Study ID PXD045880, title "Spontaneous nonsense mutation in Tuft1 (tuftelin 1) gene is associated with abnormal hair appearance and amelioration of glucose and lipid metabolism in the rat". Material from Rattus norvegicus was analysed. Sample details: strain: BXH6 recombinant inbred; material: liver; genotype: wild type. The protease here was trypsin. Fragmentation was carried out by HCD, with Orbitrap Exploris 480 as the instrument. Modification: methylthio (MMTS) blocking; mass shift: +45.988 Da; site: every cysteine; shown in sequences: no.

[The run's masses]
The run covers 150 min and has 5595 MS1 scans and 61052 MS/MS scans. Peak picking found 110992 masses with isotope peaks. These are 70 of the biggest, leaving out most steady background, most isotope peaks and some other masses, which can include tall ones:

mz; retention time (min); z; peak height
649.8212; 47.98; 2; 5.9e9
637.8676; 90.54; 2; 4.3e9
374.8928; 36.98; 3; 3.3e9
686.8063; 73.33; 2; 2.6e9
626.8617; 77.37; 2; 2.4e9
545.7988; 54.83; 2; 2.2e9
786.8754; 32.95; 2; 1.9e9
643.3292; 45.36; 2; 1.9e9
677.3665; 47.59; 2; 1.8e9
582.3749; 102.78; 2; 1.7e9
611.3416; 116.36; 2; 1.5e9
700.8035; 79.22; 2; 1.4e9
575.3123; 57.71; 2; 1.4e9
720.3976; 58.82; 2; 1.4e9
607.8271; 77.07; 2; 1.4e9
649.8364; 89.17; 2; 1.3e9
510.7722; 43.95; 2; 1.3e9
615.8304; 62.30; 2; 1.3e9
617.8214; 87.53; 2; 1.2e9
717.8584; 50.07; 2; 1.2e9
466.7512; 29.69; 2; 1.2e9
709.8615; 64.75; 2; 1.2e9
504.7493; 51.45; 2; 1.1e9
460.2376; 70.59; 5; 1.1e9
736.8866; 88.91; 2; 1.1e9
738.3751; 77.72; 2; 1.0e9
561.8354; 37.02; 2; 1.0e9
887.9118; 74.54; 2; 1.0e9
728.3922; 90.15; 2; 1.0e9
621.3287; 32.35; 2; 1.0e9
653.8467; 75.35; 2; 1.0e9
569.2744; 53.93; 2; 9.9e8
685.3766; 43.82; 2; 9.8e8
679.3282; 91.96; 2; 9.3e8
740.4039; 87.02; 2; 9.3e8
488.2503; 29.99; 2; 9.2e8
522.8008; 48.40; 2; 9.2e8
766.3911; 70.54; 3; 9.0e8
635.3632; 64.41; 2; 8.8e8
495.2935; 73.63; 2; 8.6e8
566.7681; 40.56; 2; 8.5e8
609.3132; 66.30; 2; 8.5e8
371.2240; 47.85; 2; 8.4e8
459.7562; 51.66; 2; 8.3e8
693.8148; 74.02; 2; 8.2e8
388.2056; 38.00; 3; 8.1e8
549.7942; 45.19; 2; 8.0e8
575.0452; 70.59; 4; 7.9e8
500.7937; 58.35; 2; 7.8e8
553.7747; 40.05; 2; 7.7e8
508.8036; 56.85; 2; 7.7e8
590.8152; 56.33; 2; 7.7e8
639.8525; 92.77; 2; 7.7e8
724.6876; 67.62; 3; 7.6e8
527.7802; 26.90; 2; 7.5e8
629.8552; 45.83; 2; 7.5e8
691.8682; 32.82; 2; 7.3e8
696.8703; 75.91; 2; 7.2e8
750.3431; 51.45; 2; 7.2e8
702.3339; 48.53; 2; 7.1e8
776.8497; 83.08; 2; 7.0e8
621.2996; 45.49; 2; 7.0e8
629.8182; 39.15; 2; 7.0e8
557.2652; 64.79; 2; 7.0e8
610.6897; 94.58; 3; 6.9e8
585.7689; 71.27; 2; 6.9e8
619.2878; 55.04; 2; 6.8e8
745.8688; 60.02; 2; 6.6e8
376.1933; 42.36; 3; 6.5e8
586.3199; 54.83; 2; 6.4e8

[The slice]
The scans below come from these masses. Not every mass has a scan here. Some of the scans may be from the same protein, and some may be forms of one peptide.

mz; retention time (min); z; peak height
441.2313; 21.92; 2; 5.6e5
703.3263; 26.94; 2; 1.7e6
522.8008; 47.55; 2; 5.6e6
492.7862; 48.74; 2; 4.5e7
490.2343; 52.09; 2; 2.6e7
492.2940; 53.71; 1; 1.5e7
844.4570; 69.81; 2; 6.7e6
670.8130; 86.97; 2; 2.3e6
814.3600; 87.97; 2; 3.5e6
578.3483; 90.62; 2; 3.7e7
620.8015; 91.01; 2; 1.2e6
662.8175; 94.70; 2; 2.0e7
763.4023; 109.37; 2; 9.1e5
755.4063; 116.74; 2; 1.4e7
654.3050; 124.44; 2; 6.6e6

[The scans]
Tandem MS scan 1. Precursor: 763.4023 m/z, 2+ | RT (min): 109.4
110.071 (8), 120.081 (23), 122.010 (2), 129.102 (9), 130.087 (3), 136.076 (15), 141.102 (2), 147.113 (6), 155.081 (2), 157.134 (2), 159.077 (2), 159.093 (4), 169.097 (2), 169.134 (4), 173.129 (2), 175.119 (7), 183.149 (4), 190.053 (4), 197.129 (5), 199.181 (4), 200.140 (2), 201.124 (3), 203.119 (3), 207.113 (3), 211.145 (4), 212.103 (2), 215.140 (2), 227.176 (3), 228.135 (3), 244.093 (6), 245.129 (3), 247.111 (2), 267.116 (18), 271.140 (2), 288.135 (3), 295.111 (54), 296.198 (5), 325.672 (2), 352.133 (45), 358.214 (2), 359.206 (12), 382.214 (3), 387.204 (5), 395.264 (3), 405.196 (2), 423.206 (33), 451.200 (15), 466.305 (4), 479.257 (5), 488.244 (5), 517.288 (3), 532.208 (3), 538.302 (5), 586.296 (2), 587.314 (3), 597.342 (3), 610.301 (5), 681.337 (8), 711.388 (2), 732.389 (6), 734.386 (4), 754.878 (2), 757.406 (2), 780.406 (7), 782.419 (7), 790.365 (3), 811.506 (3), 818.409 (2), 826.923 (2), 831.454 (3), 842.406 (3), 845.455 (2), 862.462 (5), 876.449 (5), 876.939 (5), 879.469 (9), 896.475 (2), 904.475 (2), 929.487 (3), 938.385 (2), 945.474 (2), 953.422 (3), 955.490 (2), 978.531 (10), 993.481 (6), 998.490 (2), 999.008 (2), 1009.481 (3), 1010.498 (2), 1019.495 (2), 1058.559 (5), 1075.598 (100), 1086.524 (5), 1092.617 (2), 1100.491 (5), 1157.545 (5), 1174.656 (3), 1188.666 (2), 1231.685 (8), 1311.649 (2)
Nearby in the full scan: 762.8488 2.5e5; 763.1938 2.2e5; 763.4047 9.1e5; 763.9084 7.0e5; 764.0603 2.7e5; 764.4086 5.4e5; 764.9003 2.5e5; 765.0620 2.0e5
Peak annotations: y1 at 147.11, y4 at 479.26, y5 at 610.30, y6 at 681.34, y7 at 780.41, y8 at 879.47, y10 at 1075.60, y10²⁺ at 538.30, y11 at 1174.66, y12 at 1231.69, b2 at 295.11, b3 at 352.13, b4 at 451.20, b8 at 845.46, y1-H2O at 129.10, y1-NH3 at 130.09, y10-NH3 at 1058.56, b3-CH4SO at 288.14, b4-CH4SO at 387.20, a2 at 267.12, a4 at 423.21, p-NH3²⁺ at 754.88, internal-VP-CO at 169.13, internal-VP at 197.13, internal-VPV at 296.20, internal-VPVV at 395.26, internal-PVVVA at 466.31, internal-PVVVAM at 597.34, immonium F at 120.08
Call: M[Oxidation]FGVPVVVAMNAFK [firm, 99%]
Source protein: C-1-tetrahydrofolate synthase, cytoplasmic (Mthfd1, P27653)

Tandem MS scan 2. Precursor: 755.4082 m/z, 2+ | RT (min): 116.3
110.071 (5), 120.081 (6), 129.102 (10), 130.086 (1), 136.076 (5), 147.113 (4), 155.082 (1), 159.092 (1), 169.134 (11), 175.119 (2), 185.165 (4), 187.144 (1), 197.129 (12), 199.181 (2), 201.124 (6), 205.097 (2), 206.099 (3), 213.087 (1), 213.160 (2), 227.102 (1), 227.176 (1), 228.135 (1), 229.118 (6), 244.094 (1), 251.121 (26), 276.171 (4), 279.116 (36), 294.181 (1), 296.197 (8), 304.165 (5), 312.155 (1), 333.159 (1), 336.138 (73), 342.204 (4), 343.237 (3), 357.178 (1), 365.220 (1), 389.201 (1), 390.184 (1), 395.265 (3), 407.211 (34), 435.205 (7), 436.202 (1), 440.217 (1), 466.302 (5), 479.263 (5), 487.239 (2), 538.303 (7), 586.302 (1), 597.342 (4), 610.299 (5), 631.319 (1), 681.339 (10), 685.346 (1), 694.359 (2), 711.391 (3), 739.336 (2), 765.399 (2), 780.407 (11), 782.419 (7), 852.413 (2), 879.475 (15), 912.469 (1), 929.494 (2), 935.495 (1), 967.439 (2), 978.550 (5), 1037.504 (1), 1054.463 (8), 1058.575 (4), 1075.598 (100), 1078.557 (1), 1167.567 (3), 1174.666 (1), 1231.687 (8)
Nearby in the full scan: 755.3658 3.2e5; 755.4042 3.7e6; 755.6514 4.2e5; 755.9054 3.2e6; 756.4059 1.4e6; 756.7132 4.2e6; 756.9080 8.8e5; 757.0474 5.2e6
Relative to scan 1, the neutral mass is about 15.99 Da lighter. Recurring here: that scan's y5, y6, y7, y8, y10, y10²⁺, y11 and y12. Shifted by that mass: scan 1's b2 to 279.12, b3 to 336.14, b4 to 435.21.
Peak annotations: y1 at 147.11, y2 at 294.18, y3 at 365.22, y4 at 479.26, y5 at 610.30, y6 at 681.34, y7 at 780.41, y8 at 879.48, y9 at 978.55, y10 at 1075.60, y10²⁺ at 538.30, y11 at 1174.67, y12 at 1231.69, b2 at 279.12, b3 at 336.14, b4 at 435.21, y1-H2O at 129.10, y1-NH3 at 130.09, y2-H2O at 276.17, y10-NH3 at 1058.58, a2 at 251.12, a4 at 407.21, internal-VP-CO at 169.13, internal-VP at 197.13, internal-FG at 205.10, internal-VPV at 296.20, internal-FGV at 304.17, internal-VPVV at 395.27, internal-PVVVA at 466.30, internal-PVVVAM at 597.34, immonium F at 120.08
Call: MFGVPVVVAMNAFK [firm, 99%]
Source protein: C-1-tetrahydrofolate synthase, cytoplasmic (Mthfd1, P27653)
Likely co-fragmented peptide: DILLSDLTNCTVR, 2+, precursor 754.88. Ions: y1 at 175.12, b2 at 229.12, b3 at 342.20, y7 at 852.41, y8 at 967.44, y9 at 1054.46

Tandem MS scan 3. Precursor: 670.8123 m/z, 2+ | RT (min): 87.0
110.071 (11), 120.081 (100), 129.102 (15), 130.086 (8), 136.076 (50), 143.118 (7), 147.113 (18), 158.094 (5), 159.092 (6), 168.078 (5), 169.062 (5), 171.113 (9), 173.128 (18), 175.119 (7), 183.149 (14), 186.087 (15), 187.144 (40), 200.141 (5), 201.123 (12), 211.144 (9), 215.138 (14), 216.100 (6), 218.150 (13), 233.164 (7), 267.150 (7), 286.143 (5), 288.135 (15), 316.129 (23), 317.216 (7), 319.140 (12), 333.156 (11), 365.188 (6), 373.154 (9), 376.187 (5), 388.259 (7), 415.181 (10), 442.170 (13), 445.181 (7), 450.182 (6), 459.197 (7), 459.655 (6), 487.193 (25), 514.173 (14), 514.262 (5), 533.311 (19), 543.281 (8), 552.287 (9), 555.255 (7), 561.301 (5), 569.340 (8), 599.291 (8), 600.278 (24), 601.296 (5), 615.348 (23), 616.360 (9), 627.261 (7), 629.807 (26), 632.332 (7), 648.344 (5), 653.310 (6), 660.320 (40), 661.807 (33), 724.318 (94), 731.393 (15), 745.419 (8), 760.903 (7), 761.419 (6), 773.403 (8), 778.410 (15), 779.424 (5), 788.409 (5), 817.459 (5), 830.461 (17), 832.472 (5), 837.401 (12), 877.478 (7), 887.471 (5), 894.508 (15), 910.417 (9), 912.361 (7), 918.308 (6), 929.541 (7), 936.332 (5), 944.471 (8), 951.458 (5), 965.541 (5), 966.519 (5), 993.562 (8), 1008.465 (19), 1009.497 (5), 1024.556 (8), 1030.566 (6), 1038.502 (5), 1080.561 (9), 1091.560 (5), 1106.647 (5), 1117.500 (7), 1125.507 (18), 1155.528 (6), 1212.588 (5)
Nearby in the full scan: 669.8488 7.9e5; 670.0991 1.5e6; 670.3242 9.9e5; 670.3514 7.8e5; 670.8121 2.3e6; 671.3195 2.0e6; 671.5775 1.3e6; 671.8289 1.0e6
Peak annotations: y1 at 147.11, y2 at 218.15, y3 at 365.19, y5 at 627.26, y6 at 724.32, y7 at 837.40, y9 at 1008.47, y10 at 1155.53, b2 at 186.09, b3 at 333.16, y1-H2O at 129.10, y1-NH3 at 130.09, y2-H2O at 200.14, y2-NH3 at 201.12, y4-CH4SO at 450.18, y6-CH4SO at 660.32, y7-CH4SO at 773.40, y9-CH4SO at 944.47, b2-H2O at 168.08, b2-NH3 at 169.06, b3-NH3 at 316.13, b4-NH3 at 373.15, b5-NH3 at 487.19, b6-H2O at 599.29, b6-NH3 at 600.28, a2 at 158.09, p-H2O²⁺ at 661.81, internal-FGN at 319.14, immonium F at 120.08
Call: QGFGNLPICM[Oxidation]AK [firm, 99%]
Source protein: C-1-tetrahydrofolate synthase, cytoplasmic (Mthfd1, P27653)
Likely co-fragmented peptide: LFDAPEVPLPSR, 2+, precursor 670.87. Ions: y1 at 175.12, b3 at 376.19, y5 at 569.34, y8 at 894.51, y9 at 965.54, y10 at 1080.56

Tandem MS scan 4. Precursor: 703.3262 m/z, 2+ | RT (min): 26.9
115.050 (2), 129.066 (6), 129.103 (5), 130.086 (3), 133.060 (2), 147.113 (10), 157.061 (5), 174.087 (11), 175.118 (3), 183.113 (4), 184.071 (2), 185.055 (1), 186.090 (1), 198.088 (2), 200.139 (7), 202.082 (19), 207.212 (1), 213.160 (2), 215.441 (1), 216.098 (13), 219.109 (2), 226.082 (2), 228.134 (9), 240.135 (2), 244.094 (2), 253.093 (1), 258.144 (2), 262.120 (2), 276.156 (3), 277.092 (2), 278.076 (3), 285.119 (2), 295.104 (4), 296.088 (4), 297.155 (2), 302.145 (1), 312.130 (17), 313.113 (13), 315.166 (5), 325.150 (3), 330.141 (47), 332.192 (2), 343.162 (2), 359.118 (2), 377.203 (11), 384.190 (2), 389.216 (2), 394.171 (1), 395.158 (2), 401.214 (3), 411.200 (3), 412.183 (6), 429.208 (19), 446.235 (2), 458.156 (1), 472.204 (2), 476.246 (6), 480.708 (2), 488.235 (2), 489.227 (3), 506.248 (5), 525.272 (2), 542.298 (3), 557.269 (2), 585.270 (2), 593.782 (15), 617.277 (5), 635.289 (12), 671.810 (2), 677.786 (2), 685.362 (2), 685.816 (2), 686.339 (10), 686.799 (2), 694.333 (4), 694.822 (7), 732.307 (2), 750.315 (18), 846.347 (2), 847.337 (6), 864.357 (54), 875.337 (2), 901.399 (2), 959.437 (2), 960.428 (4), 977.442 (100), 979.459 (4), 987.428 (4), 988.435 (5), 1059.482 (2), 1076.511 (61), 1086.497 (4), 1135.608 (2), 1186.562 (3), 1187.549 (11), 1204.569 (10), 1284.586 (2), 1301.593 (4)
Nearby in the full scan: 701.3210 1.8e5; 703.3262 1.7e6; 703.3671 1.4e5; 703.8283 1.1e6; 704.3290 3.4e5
Peak annotations: y1 at 147.11, y2 at 276.16, y3 at 377.20, y4 at 506.25, y5 at 635.29, y6 at 750.32, y7 at 864.36, y8 at 977.44, y8²⁺ at 489.23, y9 at 1076.51, y10 at 1204.57, b2 at 202.08, b3 at 330.14, b4 at 429.21, b5 at 542.30, y1-H2O at 129.10, y1-NH3 at 130.09, y2-H2O at 258.14, y4-H2O at 488.24, y5-H2O at 617.28, y6-H2O at 732.31, y7-H2O at 846.35, y7-NH3 at 847.34, y8-H2O at 959.44, y8-NH3²⁺ at 480.71, y9-NH3 at 1059.48, y10-H2O at 1186.56, y10-NH3 at 1187.55, y10-H2O²⁺ at 593.78, b2-H2O at 184.07, b2-NH3 at 185.06, b3-H2O at 312.13, b3-NH3 at 313.11, b4-H2O at 411.20, b4-NH3 at 412.18, b5-NH3 at 525.27, a2 at 174.09, a3 at 302.15, a4 at 401.21, internal-SQ-H2O at 198.09, internal-QV-CO at 200.14, internal-VL at 213.16, internal-SQ at 216.10, internal-QV at 228.13, internal-SQV-H2O at 297.16, internal-SQV at 315.17, internal-LND at 343.16, internal-NDE at 359.12, internal-LNDE at 472.20
Call: NSQVLNDEETEK [firm, 99%]
Source protein: Transmembrane protein 176B (Tmem176b, Q925D4)

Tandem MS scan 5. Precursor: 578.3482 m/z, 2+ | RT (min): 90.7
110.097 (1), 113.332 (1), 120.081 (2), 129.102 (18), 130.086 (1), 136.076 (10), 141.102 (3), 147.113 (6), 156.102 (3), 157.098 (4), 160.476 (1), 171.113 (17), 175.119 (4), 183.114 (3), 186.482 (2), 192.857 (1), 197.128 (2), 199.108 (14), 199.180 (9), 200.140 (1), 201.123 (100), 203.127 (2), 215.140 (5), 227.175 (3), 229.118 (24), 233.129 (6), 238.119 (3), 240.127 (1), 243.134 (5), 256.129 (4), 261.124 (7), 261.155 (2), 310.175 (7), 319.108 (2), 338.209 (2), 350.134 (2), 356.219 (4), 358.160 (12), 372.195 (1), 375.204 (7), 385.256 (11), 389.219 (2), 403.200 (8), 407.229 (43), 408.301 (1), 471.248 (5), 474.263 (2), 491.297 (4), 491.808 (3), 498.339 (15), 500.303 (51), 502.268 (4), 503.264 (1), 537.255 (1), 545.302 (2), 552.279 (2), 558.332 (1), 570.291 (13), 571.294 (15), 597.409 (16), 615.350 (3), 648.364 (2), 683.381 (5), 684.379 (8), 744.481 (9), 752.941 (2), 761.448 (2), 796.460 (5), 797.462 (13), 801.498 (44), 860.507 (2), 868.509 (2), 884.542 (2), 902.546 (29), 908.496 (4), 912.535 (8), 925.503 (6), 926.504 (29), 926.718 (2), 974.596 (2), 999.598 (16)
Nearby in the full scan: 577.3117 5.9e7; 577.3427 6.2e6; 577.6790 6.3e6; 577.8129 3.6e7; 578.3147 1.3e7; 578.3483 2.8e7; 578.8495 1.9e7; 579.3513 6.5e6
Peak annotations: y1 at 175.12, y3 at 385.26, y4 at 498.34, y5 at 597.41, y6 at 744.48, y7 at 801.50, y8 at 902.55, y9 at 999.60, y9²⁺ at 500.30, b2 at 157.10, y8-H2O at 884.54, y9-H2O²⁺ at 491.30, a2 at 129.10, internal-PTG-H2O at 238.12, internal-PTG at 256.13, internal-PTGF at 403.20, internal-PTGFV at 502.27, internal-PTGFVL at 615.35, immonium F at 120.08
Call: GVPTGFVLPIR [firm, 99%]
Source protein: C-1-tetrahydrofolate synthase, cytoplasmic (Mthfd1, P27653)

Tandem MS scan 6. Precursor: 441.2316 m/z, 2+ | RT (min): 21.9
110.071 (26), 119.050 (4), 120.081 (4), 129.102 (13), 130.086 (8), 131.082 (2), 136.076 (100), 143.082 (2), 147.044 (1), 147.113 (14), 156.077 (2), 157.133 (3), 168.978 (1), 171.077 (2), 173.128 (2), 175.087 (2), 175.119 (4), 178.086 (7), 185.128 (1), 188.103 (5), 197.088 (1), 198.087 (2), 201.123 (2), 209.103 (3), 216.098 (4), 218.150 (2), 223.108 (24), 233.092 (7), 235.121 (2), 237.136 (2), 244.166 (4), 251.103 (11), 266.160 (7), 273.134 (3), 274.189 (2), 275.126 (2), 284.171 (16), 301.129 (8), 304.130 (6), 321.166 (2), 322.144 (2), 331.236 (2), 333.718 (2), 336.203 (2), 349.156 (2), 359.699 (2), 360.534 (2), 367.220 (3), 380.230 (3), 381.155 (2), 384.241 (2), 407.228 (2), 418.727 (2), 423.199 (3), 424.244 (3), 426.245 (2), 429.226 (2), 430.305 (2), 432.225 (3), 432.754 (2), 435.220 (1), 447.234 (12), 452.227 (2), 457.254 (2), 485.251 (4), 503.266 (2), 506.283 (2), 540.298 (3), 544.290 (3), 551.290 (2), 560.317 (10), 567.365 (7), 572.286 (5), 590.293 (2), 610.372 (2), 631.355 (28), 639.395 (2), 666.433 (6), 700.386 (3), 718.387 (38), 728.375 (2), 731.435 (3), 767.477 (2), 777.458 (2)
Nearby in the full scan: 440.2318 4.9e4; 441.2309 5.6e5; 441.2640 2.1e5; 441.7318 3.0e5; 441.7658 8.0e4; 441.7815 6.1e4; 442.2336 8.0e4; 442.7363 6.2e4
Peak annotations: y1 at 147.11, y2 at 284.17, y3 at 447.23, y4 at 560.32, y5 at 631.36, y6 at 718.39, y6²⁺ at 359.70, b2 at 251.10, b3 at 322.14, b4 at 435.22, y1-H2O at 129.10, y1-NH3 at 130.09, y2-H2O at 266.16, y3-H2O at 429.23, y6-H2O at 700.39, b2-H2O at 233.09, b3-H2O at 304.13, a2 at 223.11, a4 at 407.23, p-H2O²⁺ at 432.23, internal-AI-CO at 157.13, internal-AI at 185.13, internal-YH-CO at 273.13, internal-YH at 301.13, internal-AIYH at 485.25, immonium H at 110.07, immonium Y at 136.08
Call: YSAIYHK [firm, 99%]
Source protein: Transmembrane protein 53 (Tmem53, A0ABK0L8W6)
Likely co-fragmented peptide: NTVHVLAK, 2+, precursor 441.26. Ions: b2 at 216.10, y2 at 218.15, y4 at 430.31, b4 at 452.23, b5 at 551.29, y6 at 666.43, y7 at 767.48

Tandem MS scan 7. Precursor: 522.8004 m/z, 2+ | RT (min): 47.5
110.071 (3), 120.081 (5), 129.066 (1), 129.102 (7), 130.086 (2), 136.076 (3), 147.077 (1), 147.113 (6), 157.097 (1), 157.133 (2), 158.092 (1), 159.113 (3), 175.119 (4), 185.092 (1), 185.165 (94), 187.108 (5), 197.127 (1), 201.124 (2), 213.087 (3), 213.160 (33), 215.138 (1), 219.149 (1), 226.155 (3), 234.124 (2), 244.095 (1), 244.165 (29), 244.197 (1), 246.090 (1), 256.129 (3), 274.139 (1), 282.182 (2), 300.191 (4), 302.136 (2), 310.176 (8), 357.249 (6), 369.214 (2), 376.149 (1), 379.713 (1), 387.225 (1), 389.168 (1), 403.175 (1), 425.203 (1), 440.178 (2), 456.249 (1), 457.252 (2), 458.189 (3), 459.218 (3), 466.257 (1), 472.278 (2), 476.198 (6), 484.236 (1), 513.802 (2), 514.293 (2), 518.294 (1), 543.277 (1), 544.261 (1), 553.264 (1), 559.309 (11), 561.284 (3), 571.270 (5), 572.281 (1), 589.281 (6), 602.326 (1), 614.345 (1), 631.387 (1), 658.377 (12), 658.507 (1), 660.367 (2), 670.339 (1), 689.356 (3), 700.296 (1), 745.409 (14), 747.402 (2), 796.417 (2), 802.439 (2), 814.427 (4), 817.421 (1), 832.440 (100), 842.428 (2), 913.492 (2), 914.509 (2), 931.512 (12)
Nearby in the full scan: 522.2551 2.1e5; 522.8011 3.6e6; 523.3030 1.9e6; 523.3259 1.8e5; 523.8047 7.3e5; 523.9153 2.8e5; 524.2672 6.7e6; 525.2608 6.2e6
Peak annotations: y1 at 147.11, y2 at 244.17, y3 at 357.25, y4 at 472.28, y5 at 559.31, y6 at 658.38, y7 at 745.41, y8 at 832.44, y9 at 931.51, y9²⁺ at 466.26, b2 at 213.16, b3 at 300.19, b4 at 387.23, y1-H2O at 129.10, y1-NH3 at 130.09, y2-H2O at 226.16, y8-H2O at 814.43, y9-H2O at 913.49, y9-H2O²⁺ at 457.25, b3-H2O at 282.18, b4-H2O at 369.21, b7-H2O at 670.34, a2 at 185.17, internal-VS-CO at 159.11, internal-VS at 187.11, internal-VSS-H2O at 256.13, internal-VSS at 274.14, internal-VSD at 302.14, internal-SVSD at 389.17
Call: LVSSVSDLPK [firm, 99%]
Source protein: Hydroxymethylglutaryl-CoA synthase, mitochondrial (Hmgcs2, P22791)

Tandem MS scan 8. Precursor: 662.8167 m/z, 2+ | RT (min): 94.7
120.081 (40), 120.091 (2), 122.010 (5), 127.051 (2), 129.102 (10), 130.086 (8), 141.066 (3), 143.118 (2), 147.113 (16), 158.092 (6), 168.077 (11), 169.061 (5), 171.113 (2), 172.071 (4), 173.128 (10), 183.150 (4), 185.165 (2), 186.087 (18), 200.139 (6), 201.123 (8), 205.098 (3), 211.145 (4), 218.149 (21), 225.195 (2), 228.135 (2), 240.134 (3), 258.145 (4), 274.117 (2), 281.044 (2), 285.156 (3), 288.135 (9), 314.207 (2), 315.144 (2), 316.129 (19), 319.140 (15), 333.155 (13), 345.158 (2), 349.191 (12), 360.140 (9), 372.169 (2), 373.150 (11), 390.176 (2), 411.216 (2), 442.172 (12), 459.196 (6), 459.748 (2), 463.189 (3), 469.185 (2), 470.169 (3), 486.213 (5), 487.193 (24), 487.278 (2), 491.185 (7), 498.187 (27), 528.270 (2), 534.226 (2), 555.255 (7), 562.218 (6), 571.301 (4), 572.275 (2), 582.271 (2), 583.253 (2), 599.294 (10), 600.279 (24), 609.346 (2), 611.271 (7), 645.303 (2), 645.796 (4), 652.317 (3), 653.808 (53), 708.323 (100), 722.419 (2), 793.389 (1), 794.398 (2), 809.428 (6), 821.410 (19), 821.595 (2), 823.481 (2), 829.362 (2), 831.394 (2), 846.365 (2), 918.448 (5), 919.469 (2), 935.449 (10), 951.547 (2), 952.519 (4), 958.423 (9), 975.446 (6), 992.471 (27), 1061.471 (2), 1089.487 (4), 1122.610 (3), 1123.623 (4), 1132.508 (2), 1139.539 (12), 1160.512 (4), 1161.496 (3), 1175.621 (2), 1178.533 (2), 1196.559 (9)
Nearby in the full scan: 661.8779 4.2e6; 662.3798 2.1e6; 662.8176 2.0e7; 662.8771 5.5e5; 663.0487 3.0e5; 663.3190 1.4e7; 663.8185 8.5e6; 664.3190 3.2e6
Relative to scan 3, the neutral mass is about 15.99 Da lighter. The peaks in common include that scan's b2, b3, y1 and y2. Shifted by that mass: scan 3's y3 to 349.19, y5 to 611.27, y6 to 708.32, y7 to 821.41, y9 to 992.47.
Peak annotations: y1 at 147.11, y2 at 218.15, y3 at 349.19, y4 at 498.19, y5 at 611.27, y6 at 708.32, y7 at 821.41, y8 at 935.45, y9 at 992.47, y10 at 1139.54, y11 at 1196.56, b2 at 186.09, b3 at 333.16, b4 at 390.18, y1-H2O at 129.10, y1-NH3 at 130.09, y2-H2O at 200.14, y2-NH3 at 201.12, y9-NH3 at 975.45, b2-H2O at 168.08, b2-NH3 at 169.06, b3-H2O at 315.14, b3-NH3 at 316.13, b4-H2O at 372.17, b4-NH3 at 373.15, b5-H2O at 486.21, b5-NH3 at 487.19, b6-H2O at 599.29, b6-NH3 at 600.28, b8-H2O at 809.43, b9-H2O at 958.42, b11-H2O at 1160.51, b11-NH3 at 1161.50, a2 at 158.09, p-H2O²⁺ at 653.81, internal-GN at 172.07, internal-LP-CO at 183.15, internal-GF at 205.10, internal-LP at 211.15, internal-NL at 228.14, internal-CM at 281.04, internal-GNL at 285.16, internal-FGN at 319.14, internal-PIC at 360.14, internal-PICM at 491.19, internal-PICMA at 562.22, immonium F at 120.08
Call: QGFGNLPICMAK [firm, 99%]
Source protein: C-1-tetrahydrofolate synthase, cytoplasmic (Mthfd1, P27653)

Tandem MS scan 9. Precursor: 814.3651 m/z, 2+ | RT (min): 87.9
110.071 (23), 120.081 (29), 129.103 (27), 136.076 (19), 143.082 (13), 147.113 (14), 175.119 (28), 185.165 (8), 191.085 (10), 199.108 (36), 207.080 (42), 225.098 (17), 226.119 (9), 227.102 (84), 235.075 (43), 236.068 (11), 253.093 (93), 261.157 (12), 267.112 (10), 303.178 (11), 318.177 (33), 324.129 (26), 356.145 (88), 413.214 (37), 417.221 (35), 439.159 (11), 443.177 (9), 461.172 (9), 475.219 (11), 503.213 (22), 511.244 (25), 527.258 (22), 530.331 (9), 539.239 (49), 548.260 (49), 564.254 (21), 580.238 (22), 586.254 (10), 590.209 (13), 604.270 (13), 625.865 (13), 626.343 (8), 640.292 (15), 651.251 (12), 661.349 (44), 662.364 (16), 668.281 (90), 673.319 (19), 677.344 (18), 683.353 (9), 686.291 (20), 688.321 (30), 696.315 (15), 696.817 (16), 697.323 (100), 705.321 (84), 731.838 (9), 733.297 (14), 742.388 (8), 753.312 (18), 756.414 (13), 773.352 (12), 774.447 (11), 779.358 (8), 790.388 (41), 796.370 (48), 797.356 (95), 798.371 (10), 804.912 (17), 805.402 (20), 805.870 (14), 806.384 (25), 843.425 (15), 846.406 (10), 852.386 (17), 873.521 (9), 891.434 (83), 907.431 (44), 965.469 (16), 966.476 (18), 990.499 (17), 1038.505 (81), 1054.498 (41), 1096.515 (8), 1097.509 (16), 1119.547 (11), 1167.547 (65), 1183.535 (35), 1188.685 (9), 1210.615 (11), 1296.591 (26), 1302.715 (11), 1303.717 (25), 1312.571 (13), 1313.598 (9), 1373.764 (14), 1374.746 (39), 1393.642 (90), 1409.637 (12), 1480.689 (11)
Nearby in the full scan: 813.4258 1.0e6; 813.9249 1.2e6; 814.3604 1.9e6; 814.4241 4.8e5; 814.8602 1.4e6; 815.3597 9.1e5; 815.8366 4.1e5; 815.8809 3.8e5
Peak annotations: y1 at 175.12, y2 at 303.18, y3 at 417.22, y4 at 548.26, y5 at 661.35, y6 at 790.39, y7 at 891.43, y8 at 1038.51, y9 at 1167.55, y10 at 1296.59, y11 at 1393.64, y11²⁺ at 697.32, b2 at 235.08, b4 at 461.17, b5 at 590.21, y8-NH3²⁺ at 511.24, y10-NH3²⁺ at 640.29, y11-H2O²⁺ at 688.32, y12-H2O²⁺ at 731.84, a2 at 207.08, internal-PEE at 356.15, internal-SPEE at 443.18, internal-TEIM at 475.22, internal-PEEF at 503.21, immonium F at 120.08
Call: M[Oxidation]SPEEFTEIMNQR [firm, 99%]
Source protein: Hydroxymethylglutaryl-CoA synthase, mitochondrial (Hmgcs2, P22791)
Likely co-fragmented peptide: DHADSNIVIMLVGNK, 2+, precursor 813.42. Ions: y1 at 147.11, b2 at 253.09, y2 at 261.16, y3 at 318.18, b3 at 324.13, b4 at 439.16, y5 at 530.33, b7 at 753.31, b8 at 852.39, y8 at 873.52, b9 at 965.47, b10 at 1096.52, y12 at 1302.72

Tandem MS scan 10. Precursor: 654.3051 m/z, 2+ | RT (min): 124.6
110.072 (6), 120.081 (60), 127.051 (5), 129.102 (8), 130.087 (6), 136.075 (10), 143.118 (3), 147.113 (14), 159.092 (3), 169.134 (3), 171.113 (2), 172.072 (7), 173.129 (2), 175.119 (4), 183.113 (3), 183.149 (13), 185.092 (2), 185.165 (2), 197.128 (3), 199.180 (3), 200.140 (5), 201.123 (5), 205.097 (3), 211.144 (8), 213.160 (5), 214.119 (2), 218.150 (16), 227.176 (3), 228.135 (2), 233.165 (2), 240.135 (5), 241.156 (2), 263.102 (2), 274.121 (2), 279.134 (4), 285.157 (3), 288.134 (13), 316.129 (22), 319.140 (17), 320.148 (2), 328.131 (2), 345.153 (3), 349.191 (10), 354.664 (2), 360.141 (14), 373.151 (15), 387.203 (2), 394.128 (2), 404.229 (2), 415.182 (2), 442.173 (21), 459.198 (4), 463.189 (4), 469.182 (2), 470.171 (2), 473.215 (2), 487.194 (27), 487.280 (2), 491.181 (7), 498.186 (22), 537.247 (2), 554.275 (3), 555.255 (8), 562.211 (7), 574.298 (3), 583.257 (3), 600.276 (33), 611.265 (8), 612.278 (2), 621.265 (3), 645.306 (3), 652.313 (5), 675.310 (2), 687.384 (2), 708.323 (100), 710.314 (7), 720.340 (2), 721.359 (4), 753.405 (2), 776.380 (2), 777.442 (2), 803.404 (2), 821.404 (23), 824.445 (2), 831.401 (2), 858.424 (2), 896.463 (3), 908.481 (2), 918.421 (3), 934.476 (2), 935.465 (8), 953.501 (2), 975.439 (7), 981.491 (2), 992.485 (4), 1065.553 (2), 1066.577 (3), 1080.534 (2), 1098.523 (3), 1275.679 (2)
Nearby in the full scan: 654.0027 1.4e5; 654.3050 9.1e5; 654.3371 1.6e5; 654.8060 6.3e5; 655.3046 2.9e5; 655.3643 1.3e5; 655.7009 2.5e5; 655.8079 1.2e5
Compared with scan 8, this peptide measures about 17.02 Da lighter. Shared peaks include that scan's y2, y3, y4, y5, y6, y7, y8 and y9. Moved by the same mass: scan 8's b3 to 316.13, b4 to 373.15.
Peak annotations: y1 at 147.11, y2 at 218.15, y3 at 349.19, y4 at 498.19, y5 at 611.27, y6 at 708.32, y6²⁺ at 354.66, y7 at 821.40, y8 at 935.47, y9 at 992.49, b3 at 316.13, b4 at 373.15, b5 at 487.19, b6 at 600.28, y1-H2O at 129.10, y1-NH3 at 130.09, y2-H2O at 200.14, y2-NH3 at 201.12, y8-NH3 at 918.42, y9-NH3 at 975.44, b5-H2O at 469.18, b5-NH3 at 470.17, b6-NH3 at 583.26, a3 at 288.13, a4 at 345.15, a5 at 459.20, internal-GN at 172.07, internal-LP-CO at 183.15, internal-GF at 205.10, internal-LP at 211.14, internal-NL at 228.14, internal-GNL at 285.16, internal-FGN at 319.14, internal-PIC at 360.14, internal-ICM at 394.13, internal-PICM at 491.18, immonium F at 120.08
Call: [Gln->pyro-Glu]-QGFGNLPICMAK [firm, 99%]
Source protein: C-1-tetrahydrofolate synthase, cytoplasmic (Mthfd1, P27653)

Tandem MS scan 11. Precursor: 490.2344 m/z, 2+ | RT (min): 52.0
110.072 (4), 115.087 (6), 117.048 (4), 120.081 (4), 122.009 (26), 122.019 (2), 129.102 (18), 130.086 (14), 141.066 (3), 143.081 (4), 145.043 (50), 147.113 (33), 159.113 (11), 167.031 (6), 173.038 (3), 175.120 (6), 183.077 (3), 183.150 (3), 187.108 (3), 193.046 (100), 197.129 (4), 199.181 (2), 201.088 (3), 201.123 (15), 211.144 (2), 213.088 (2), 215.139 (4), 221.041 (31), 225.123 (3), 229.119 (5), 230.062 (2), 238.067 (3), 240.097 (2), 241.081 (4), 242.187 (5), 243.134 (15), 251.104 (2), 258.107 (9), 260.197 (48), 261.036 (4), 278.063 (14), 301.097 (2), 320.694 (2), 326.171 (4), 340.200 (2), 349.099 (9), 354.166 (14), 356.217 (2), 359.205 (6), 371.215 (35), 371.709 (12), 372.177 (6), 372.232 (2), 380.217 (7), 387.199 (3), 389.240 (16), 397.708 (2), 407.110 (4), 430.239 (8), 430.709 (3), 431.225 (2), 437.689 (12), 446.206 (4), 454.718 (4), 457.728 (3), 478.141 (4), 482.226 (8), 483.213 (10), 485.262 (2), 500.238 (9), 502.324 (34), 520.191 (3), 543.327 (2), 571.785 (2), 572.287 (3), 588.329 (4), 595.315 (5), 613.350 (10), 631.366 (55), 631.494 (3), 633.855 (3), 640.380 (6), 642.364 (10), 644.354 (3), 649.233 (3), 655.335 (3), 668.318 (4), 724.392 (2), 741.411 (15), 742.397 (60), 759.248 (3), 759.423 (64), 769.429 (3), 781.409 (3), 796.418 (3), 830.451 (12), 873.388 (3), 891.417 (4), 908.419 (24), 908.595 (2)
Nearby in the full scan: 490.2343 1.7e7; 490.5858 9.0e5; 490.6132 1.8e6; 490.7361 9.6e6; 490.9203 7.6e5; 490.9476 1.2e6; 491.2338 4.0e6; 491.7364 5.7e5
Peak annotations: y1 at 147.11, y2 at 260.20, y3 at 389.24, y4 at 502.32, y5 at 631.37, y6 at 759.42, y6²⁺ at 380.22, y7 at 908.42, y7²⁺ at 454.72, b2 at 221.04, b3 at 349.10, b4 at 478.14, y1-H2O at 129.10, y1-NH3 at 130.09, y2-H2O at 242.19, y5-H2O at 613.35, y6-H2O at 741.41, y6-NH3 at 742.40, y6-H2O²⁺ at 371.22, y7-NH3²⁺ at 446.21, a2 at 193.05, internal-EL-CO at 215.14, internal-EL-H2O at 225.12, internal-QE-H2O at 240.10, internal-EL at 243.13, internal-QE at 258.11, internal-CQ at 278.06, internal-ELE-H2O at 354.17, internal-LEL at 356.22, internal-ELE at 372.18, internal-ELEL at 485.26, internal-QELE at 500.24, internal-CQEL at 520.19
Call: ACQELELK [firm, 99%]
Source protein: Succinate--CoA ligase [GDP-forming] subunit beta, mitochondrial (Suclg2, A0A8I6AHY6)

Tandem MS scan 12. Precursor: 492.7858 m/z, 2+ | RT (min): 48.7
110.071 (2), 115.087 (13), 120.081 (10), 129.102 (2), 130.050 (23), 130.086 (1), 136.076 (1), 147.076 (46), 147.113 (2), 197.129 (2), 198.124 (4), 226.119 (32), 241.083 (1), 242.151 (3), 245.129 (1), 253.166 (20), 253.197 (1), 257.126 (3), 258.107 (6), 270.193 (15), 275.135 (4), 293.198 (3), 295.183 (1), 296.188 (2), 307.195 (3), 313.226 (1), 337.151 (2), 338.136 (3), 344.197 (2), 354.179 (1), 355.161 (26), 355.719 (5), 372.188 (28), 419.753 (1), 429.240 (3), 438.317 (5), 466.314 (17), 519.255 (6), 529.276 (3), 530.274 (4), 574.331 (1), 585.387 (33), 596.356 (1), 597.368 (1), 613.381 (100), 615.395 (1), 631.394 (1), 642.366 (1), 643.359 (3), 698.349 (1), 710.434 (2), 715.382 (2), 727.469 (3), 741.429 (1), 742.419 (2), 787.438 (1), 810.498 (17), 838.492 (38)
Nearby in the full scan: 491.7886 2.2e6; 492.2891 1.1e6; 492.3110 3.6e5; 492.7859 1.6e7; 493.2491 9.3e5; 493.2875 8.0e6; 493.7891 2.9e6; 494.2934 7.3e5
Peak annotations: y1 at 147.08, y2 at 275.14, y3 at 372.19, y4 at 519.26, y6 at 715.38, b2 at 270.19, b4 at 466.31, b5 at 613.38, b5²⁺ at 307.20, b6 at 710.43, b6²⁺ at 355.72, b7 at 838.49, b7²⁺ at 419.75, y1-NH3 at 130.05, y2-H2O at 257.13, y2-NH3 at 258.11, y3-H2O at 354.18, y3-NH3 at 355.16, y6-NH3 at 698.35, b2-NH3 at 253.17, b5-NH3 at 596.36, a4 at 438.32, a5 at 585.39, a7 at 810.50, internal-PV at 197.13, internal-PQ-CO at 198.12, internal-PQ at 226.12, internal-FP at 245.13, internal-PVF at 344.20, immonium F at 120.08
Call: IRPVFPQQ [firm, 99%]
Source protein: Fibrinogen beta chain (Fgb, P14480)

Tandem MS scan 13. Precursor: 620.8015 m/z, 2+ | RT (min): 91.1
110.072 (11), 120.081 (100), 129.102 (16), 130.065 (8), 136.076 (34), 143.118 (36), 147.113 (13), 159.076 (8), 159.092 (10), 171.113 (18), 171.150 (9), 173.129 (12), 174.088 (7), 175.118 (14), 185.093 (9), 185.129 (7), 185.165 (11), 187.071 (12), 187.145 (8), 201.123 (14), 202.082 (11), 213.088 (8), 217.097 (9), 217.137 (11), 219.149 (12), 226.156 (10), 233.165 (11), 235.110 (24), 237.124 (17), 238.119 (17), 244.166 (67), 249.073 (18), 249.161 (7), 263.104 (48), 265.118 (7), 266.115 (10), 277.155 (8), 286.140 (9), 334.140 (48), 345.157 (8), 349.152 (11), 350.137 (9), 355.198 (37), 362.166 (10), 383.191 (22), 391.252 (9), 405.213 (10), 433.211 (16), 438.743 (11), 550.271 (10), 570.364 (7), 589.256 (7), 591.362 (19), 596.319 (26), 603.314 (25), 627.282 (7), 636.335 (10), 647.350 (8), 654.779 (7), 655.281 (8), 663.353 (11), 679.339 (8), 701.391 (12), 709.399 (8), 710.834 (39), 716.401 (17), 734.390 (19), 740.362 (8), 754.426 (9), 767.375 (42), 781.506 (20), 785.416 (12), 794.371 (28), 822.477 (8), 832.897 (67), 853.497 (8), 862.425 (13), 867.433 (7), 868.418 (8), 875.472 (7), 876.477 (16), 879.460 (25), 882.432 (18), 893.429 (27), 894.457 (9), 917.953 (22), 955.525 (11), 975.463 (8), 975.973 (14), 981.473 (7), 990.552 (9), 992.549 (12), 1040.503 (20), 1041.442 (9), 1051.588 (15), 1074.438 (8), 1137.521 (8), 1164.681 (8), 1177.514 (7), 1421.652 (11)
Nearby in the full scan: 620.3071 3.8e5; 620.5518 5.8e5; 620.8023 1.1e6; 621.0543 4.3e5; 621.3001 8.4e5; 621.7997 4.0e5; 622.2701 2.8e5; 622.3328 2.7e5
Peak annotations: y1 at 175.12, y3 at 433.21, y5 at 603.31, y6 at 716.40, y7 at 879.46, y8 at 992.55, b2 at 249.07, b3 at 362.17, y7-NH3 at 862.43, immonium Y at 136.08
Call: VCIYLGLEER [good, 90%]
Source protein: Nicotinate phosphoribosyltransferase (Naprt, Q6XQN1)

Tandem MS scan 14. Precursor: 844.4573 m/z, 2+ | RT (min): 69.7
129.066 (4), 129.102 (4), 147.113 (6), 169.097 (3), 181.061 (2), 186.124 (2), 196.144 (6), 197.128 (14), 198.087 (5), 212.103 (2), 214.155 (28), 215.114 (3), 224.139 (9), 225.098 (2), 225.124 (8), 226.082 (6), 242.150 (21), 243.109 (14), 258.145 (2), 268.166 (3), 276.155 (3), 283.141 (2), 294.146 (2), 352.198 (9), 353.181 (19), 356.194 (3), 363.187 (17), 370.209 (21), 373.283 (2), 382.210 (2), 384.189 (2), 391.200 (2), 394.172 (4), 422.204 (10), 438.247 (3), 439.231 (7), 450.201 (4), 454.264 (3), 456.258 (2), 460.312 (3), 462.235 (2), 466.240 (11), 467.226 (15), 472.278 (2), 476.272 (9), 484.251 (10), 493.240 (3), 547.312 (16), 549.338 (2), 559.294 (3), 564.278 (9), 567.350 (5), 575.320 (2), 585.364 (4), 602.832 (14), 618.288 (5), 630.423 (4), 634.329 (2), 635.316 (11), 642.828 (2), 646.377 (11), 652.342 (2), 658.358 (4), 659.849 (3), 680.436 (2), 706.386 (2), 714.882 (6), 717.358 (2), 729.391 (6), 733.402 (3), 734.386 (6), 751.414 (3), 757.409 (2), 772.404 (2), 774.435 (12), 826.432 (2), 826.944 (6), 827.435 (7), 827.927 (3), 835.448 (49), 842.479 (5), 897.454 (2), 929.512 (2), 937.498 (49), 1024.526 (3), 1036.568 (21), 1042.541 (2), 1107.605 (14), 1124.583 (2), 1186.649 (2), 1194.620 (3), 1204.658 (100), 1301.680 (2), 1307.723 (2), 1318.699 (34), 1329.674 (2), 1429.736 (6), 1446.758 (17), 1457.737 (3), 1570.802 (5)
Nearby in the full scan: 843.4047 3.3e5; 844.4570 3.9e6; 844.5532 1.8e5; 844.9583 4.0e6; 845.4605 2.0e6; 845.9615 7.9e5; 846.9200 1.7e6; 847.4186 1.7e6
Peak annotations: y1 at 147.11, y2 at 276.16, y3 at 363.19, y4 at 476.27, y5 at 547.31, y6 at 646.38, y7 at 774.44, y8 at 937.50, y9 at 1036.57, y10 at 1107.61, y11 at 1204.66, y11²⁺ at 602.83, y12 at 1318.70, y12²⁺ at 659.85, y13 at 1446.76, b2 at 242.15, b3 at 370.21, b4 at 484.25, b6 at 652.34, b7 at 751.41, y1-H2O at 129.10, y2-H2O at 258.15, y7-NH3 at 757.41, y11-H2O at 1186.65, y12-NH3 at 1301.68, y13-NH3 at 1429.74, y13-H2O²⁺ at 714.88, b2-H2O at 224.14, b2-NH3 at 225.12, b3-H2O at 352.20, b3-NH3 at 353.18, b4-H2O at 466.24, b4-NH3 at 467.23, b5-NH3 at 564.28, b6-H2O at 634.33, b6-NH3 at 635.32, b7-H2O at 733.40, b7-NH3 at 734.39, b8-NH3 at 897.45, b9-H2O at 1024.53, b10-NH3 at 1124.58, b11-H2O at 1194.62, a2 at 214.16, a4 at 456.26, p-H2O²⁺ at 835.45, internal-PA at 169.10, internal-NP at 212.10, internal-QN-CO at 215.11, internal-QN at 243.11, internal-PAV at 268.17, internal-NPA at 283.14, internal-LQN at 356.19, internal-NPAV at 382.21, internal-VYQ at 391.20, internal-AVYQ at 462.24, internal-PAVYQV at 658.36
Call: QLQNPAVYQVALSEK [firm, 99%]
Source protein: Nicotinate phosphoribosyltransferase (Naprt, Q6XQN1)

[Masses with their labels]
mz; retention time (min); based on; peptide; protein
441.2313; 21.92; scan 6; YSAIYHK; Tmem53
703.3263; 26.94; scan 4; NSQVLNDEETEK; Tmem176b
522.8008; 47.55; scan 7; LVSSVSDLPK; Hmgcs2
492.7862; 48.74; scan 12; IRPVFPQQ; Fgb
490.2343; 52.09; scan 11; ACQELELK; Suclg2
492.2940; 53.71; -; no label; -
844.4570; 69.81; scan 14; QLQNPAVYQVALSEK; Naprt
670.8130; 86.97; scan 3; QGFGNLPICM[Oxidation]AK; Mthfd1
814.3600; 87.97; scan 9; M[Oxidation]SPEEFTEIMNQR; Hmgcs2
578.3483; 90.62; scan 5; GVPTGFVLPIR; Mthfd1
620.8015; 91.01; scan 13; VCIYLGLEER; Naprt
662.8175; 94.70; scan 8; QGFGNLPICMAK; Mthfd1
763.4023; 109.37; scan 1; M[Oxidation]FGVPVVVAMNAFK; Mthfd1
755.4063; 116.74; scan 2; MFGVPVVVAMNAFK; Mthfd1
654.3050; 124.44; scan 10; [Gln->pyro-Glu]-QGFGNLPICMAK; Mthfd1

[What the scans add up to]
- Scans 1, 2, 3, 5, 8 and 10: 3 peptides of C-1-tetrahydrofolate synthase, cytoplasmic (Mthfd1, P27653). These scans cover residues 747-760, 855-866 and 879-889 of its 935 residues.
- Scans 7 and 9: 2 peptides of Hydroxymethylglutaryl-CoA synthase, mitochondrial (Hmgcs2, P22791). These scans cover residues 438-447 and 455-467 of its 508 residues.
- Scans 13 and 14: 2 peptides of Nicotinate phosphoribosyltransferase (Naprt, Q6XQN1). These scans cover residues 253-262 and 510-524 of its 538 residues.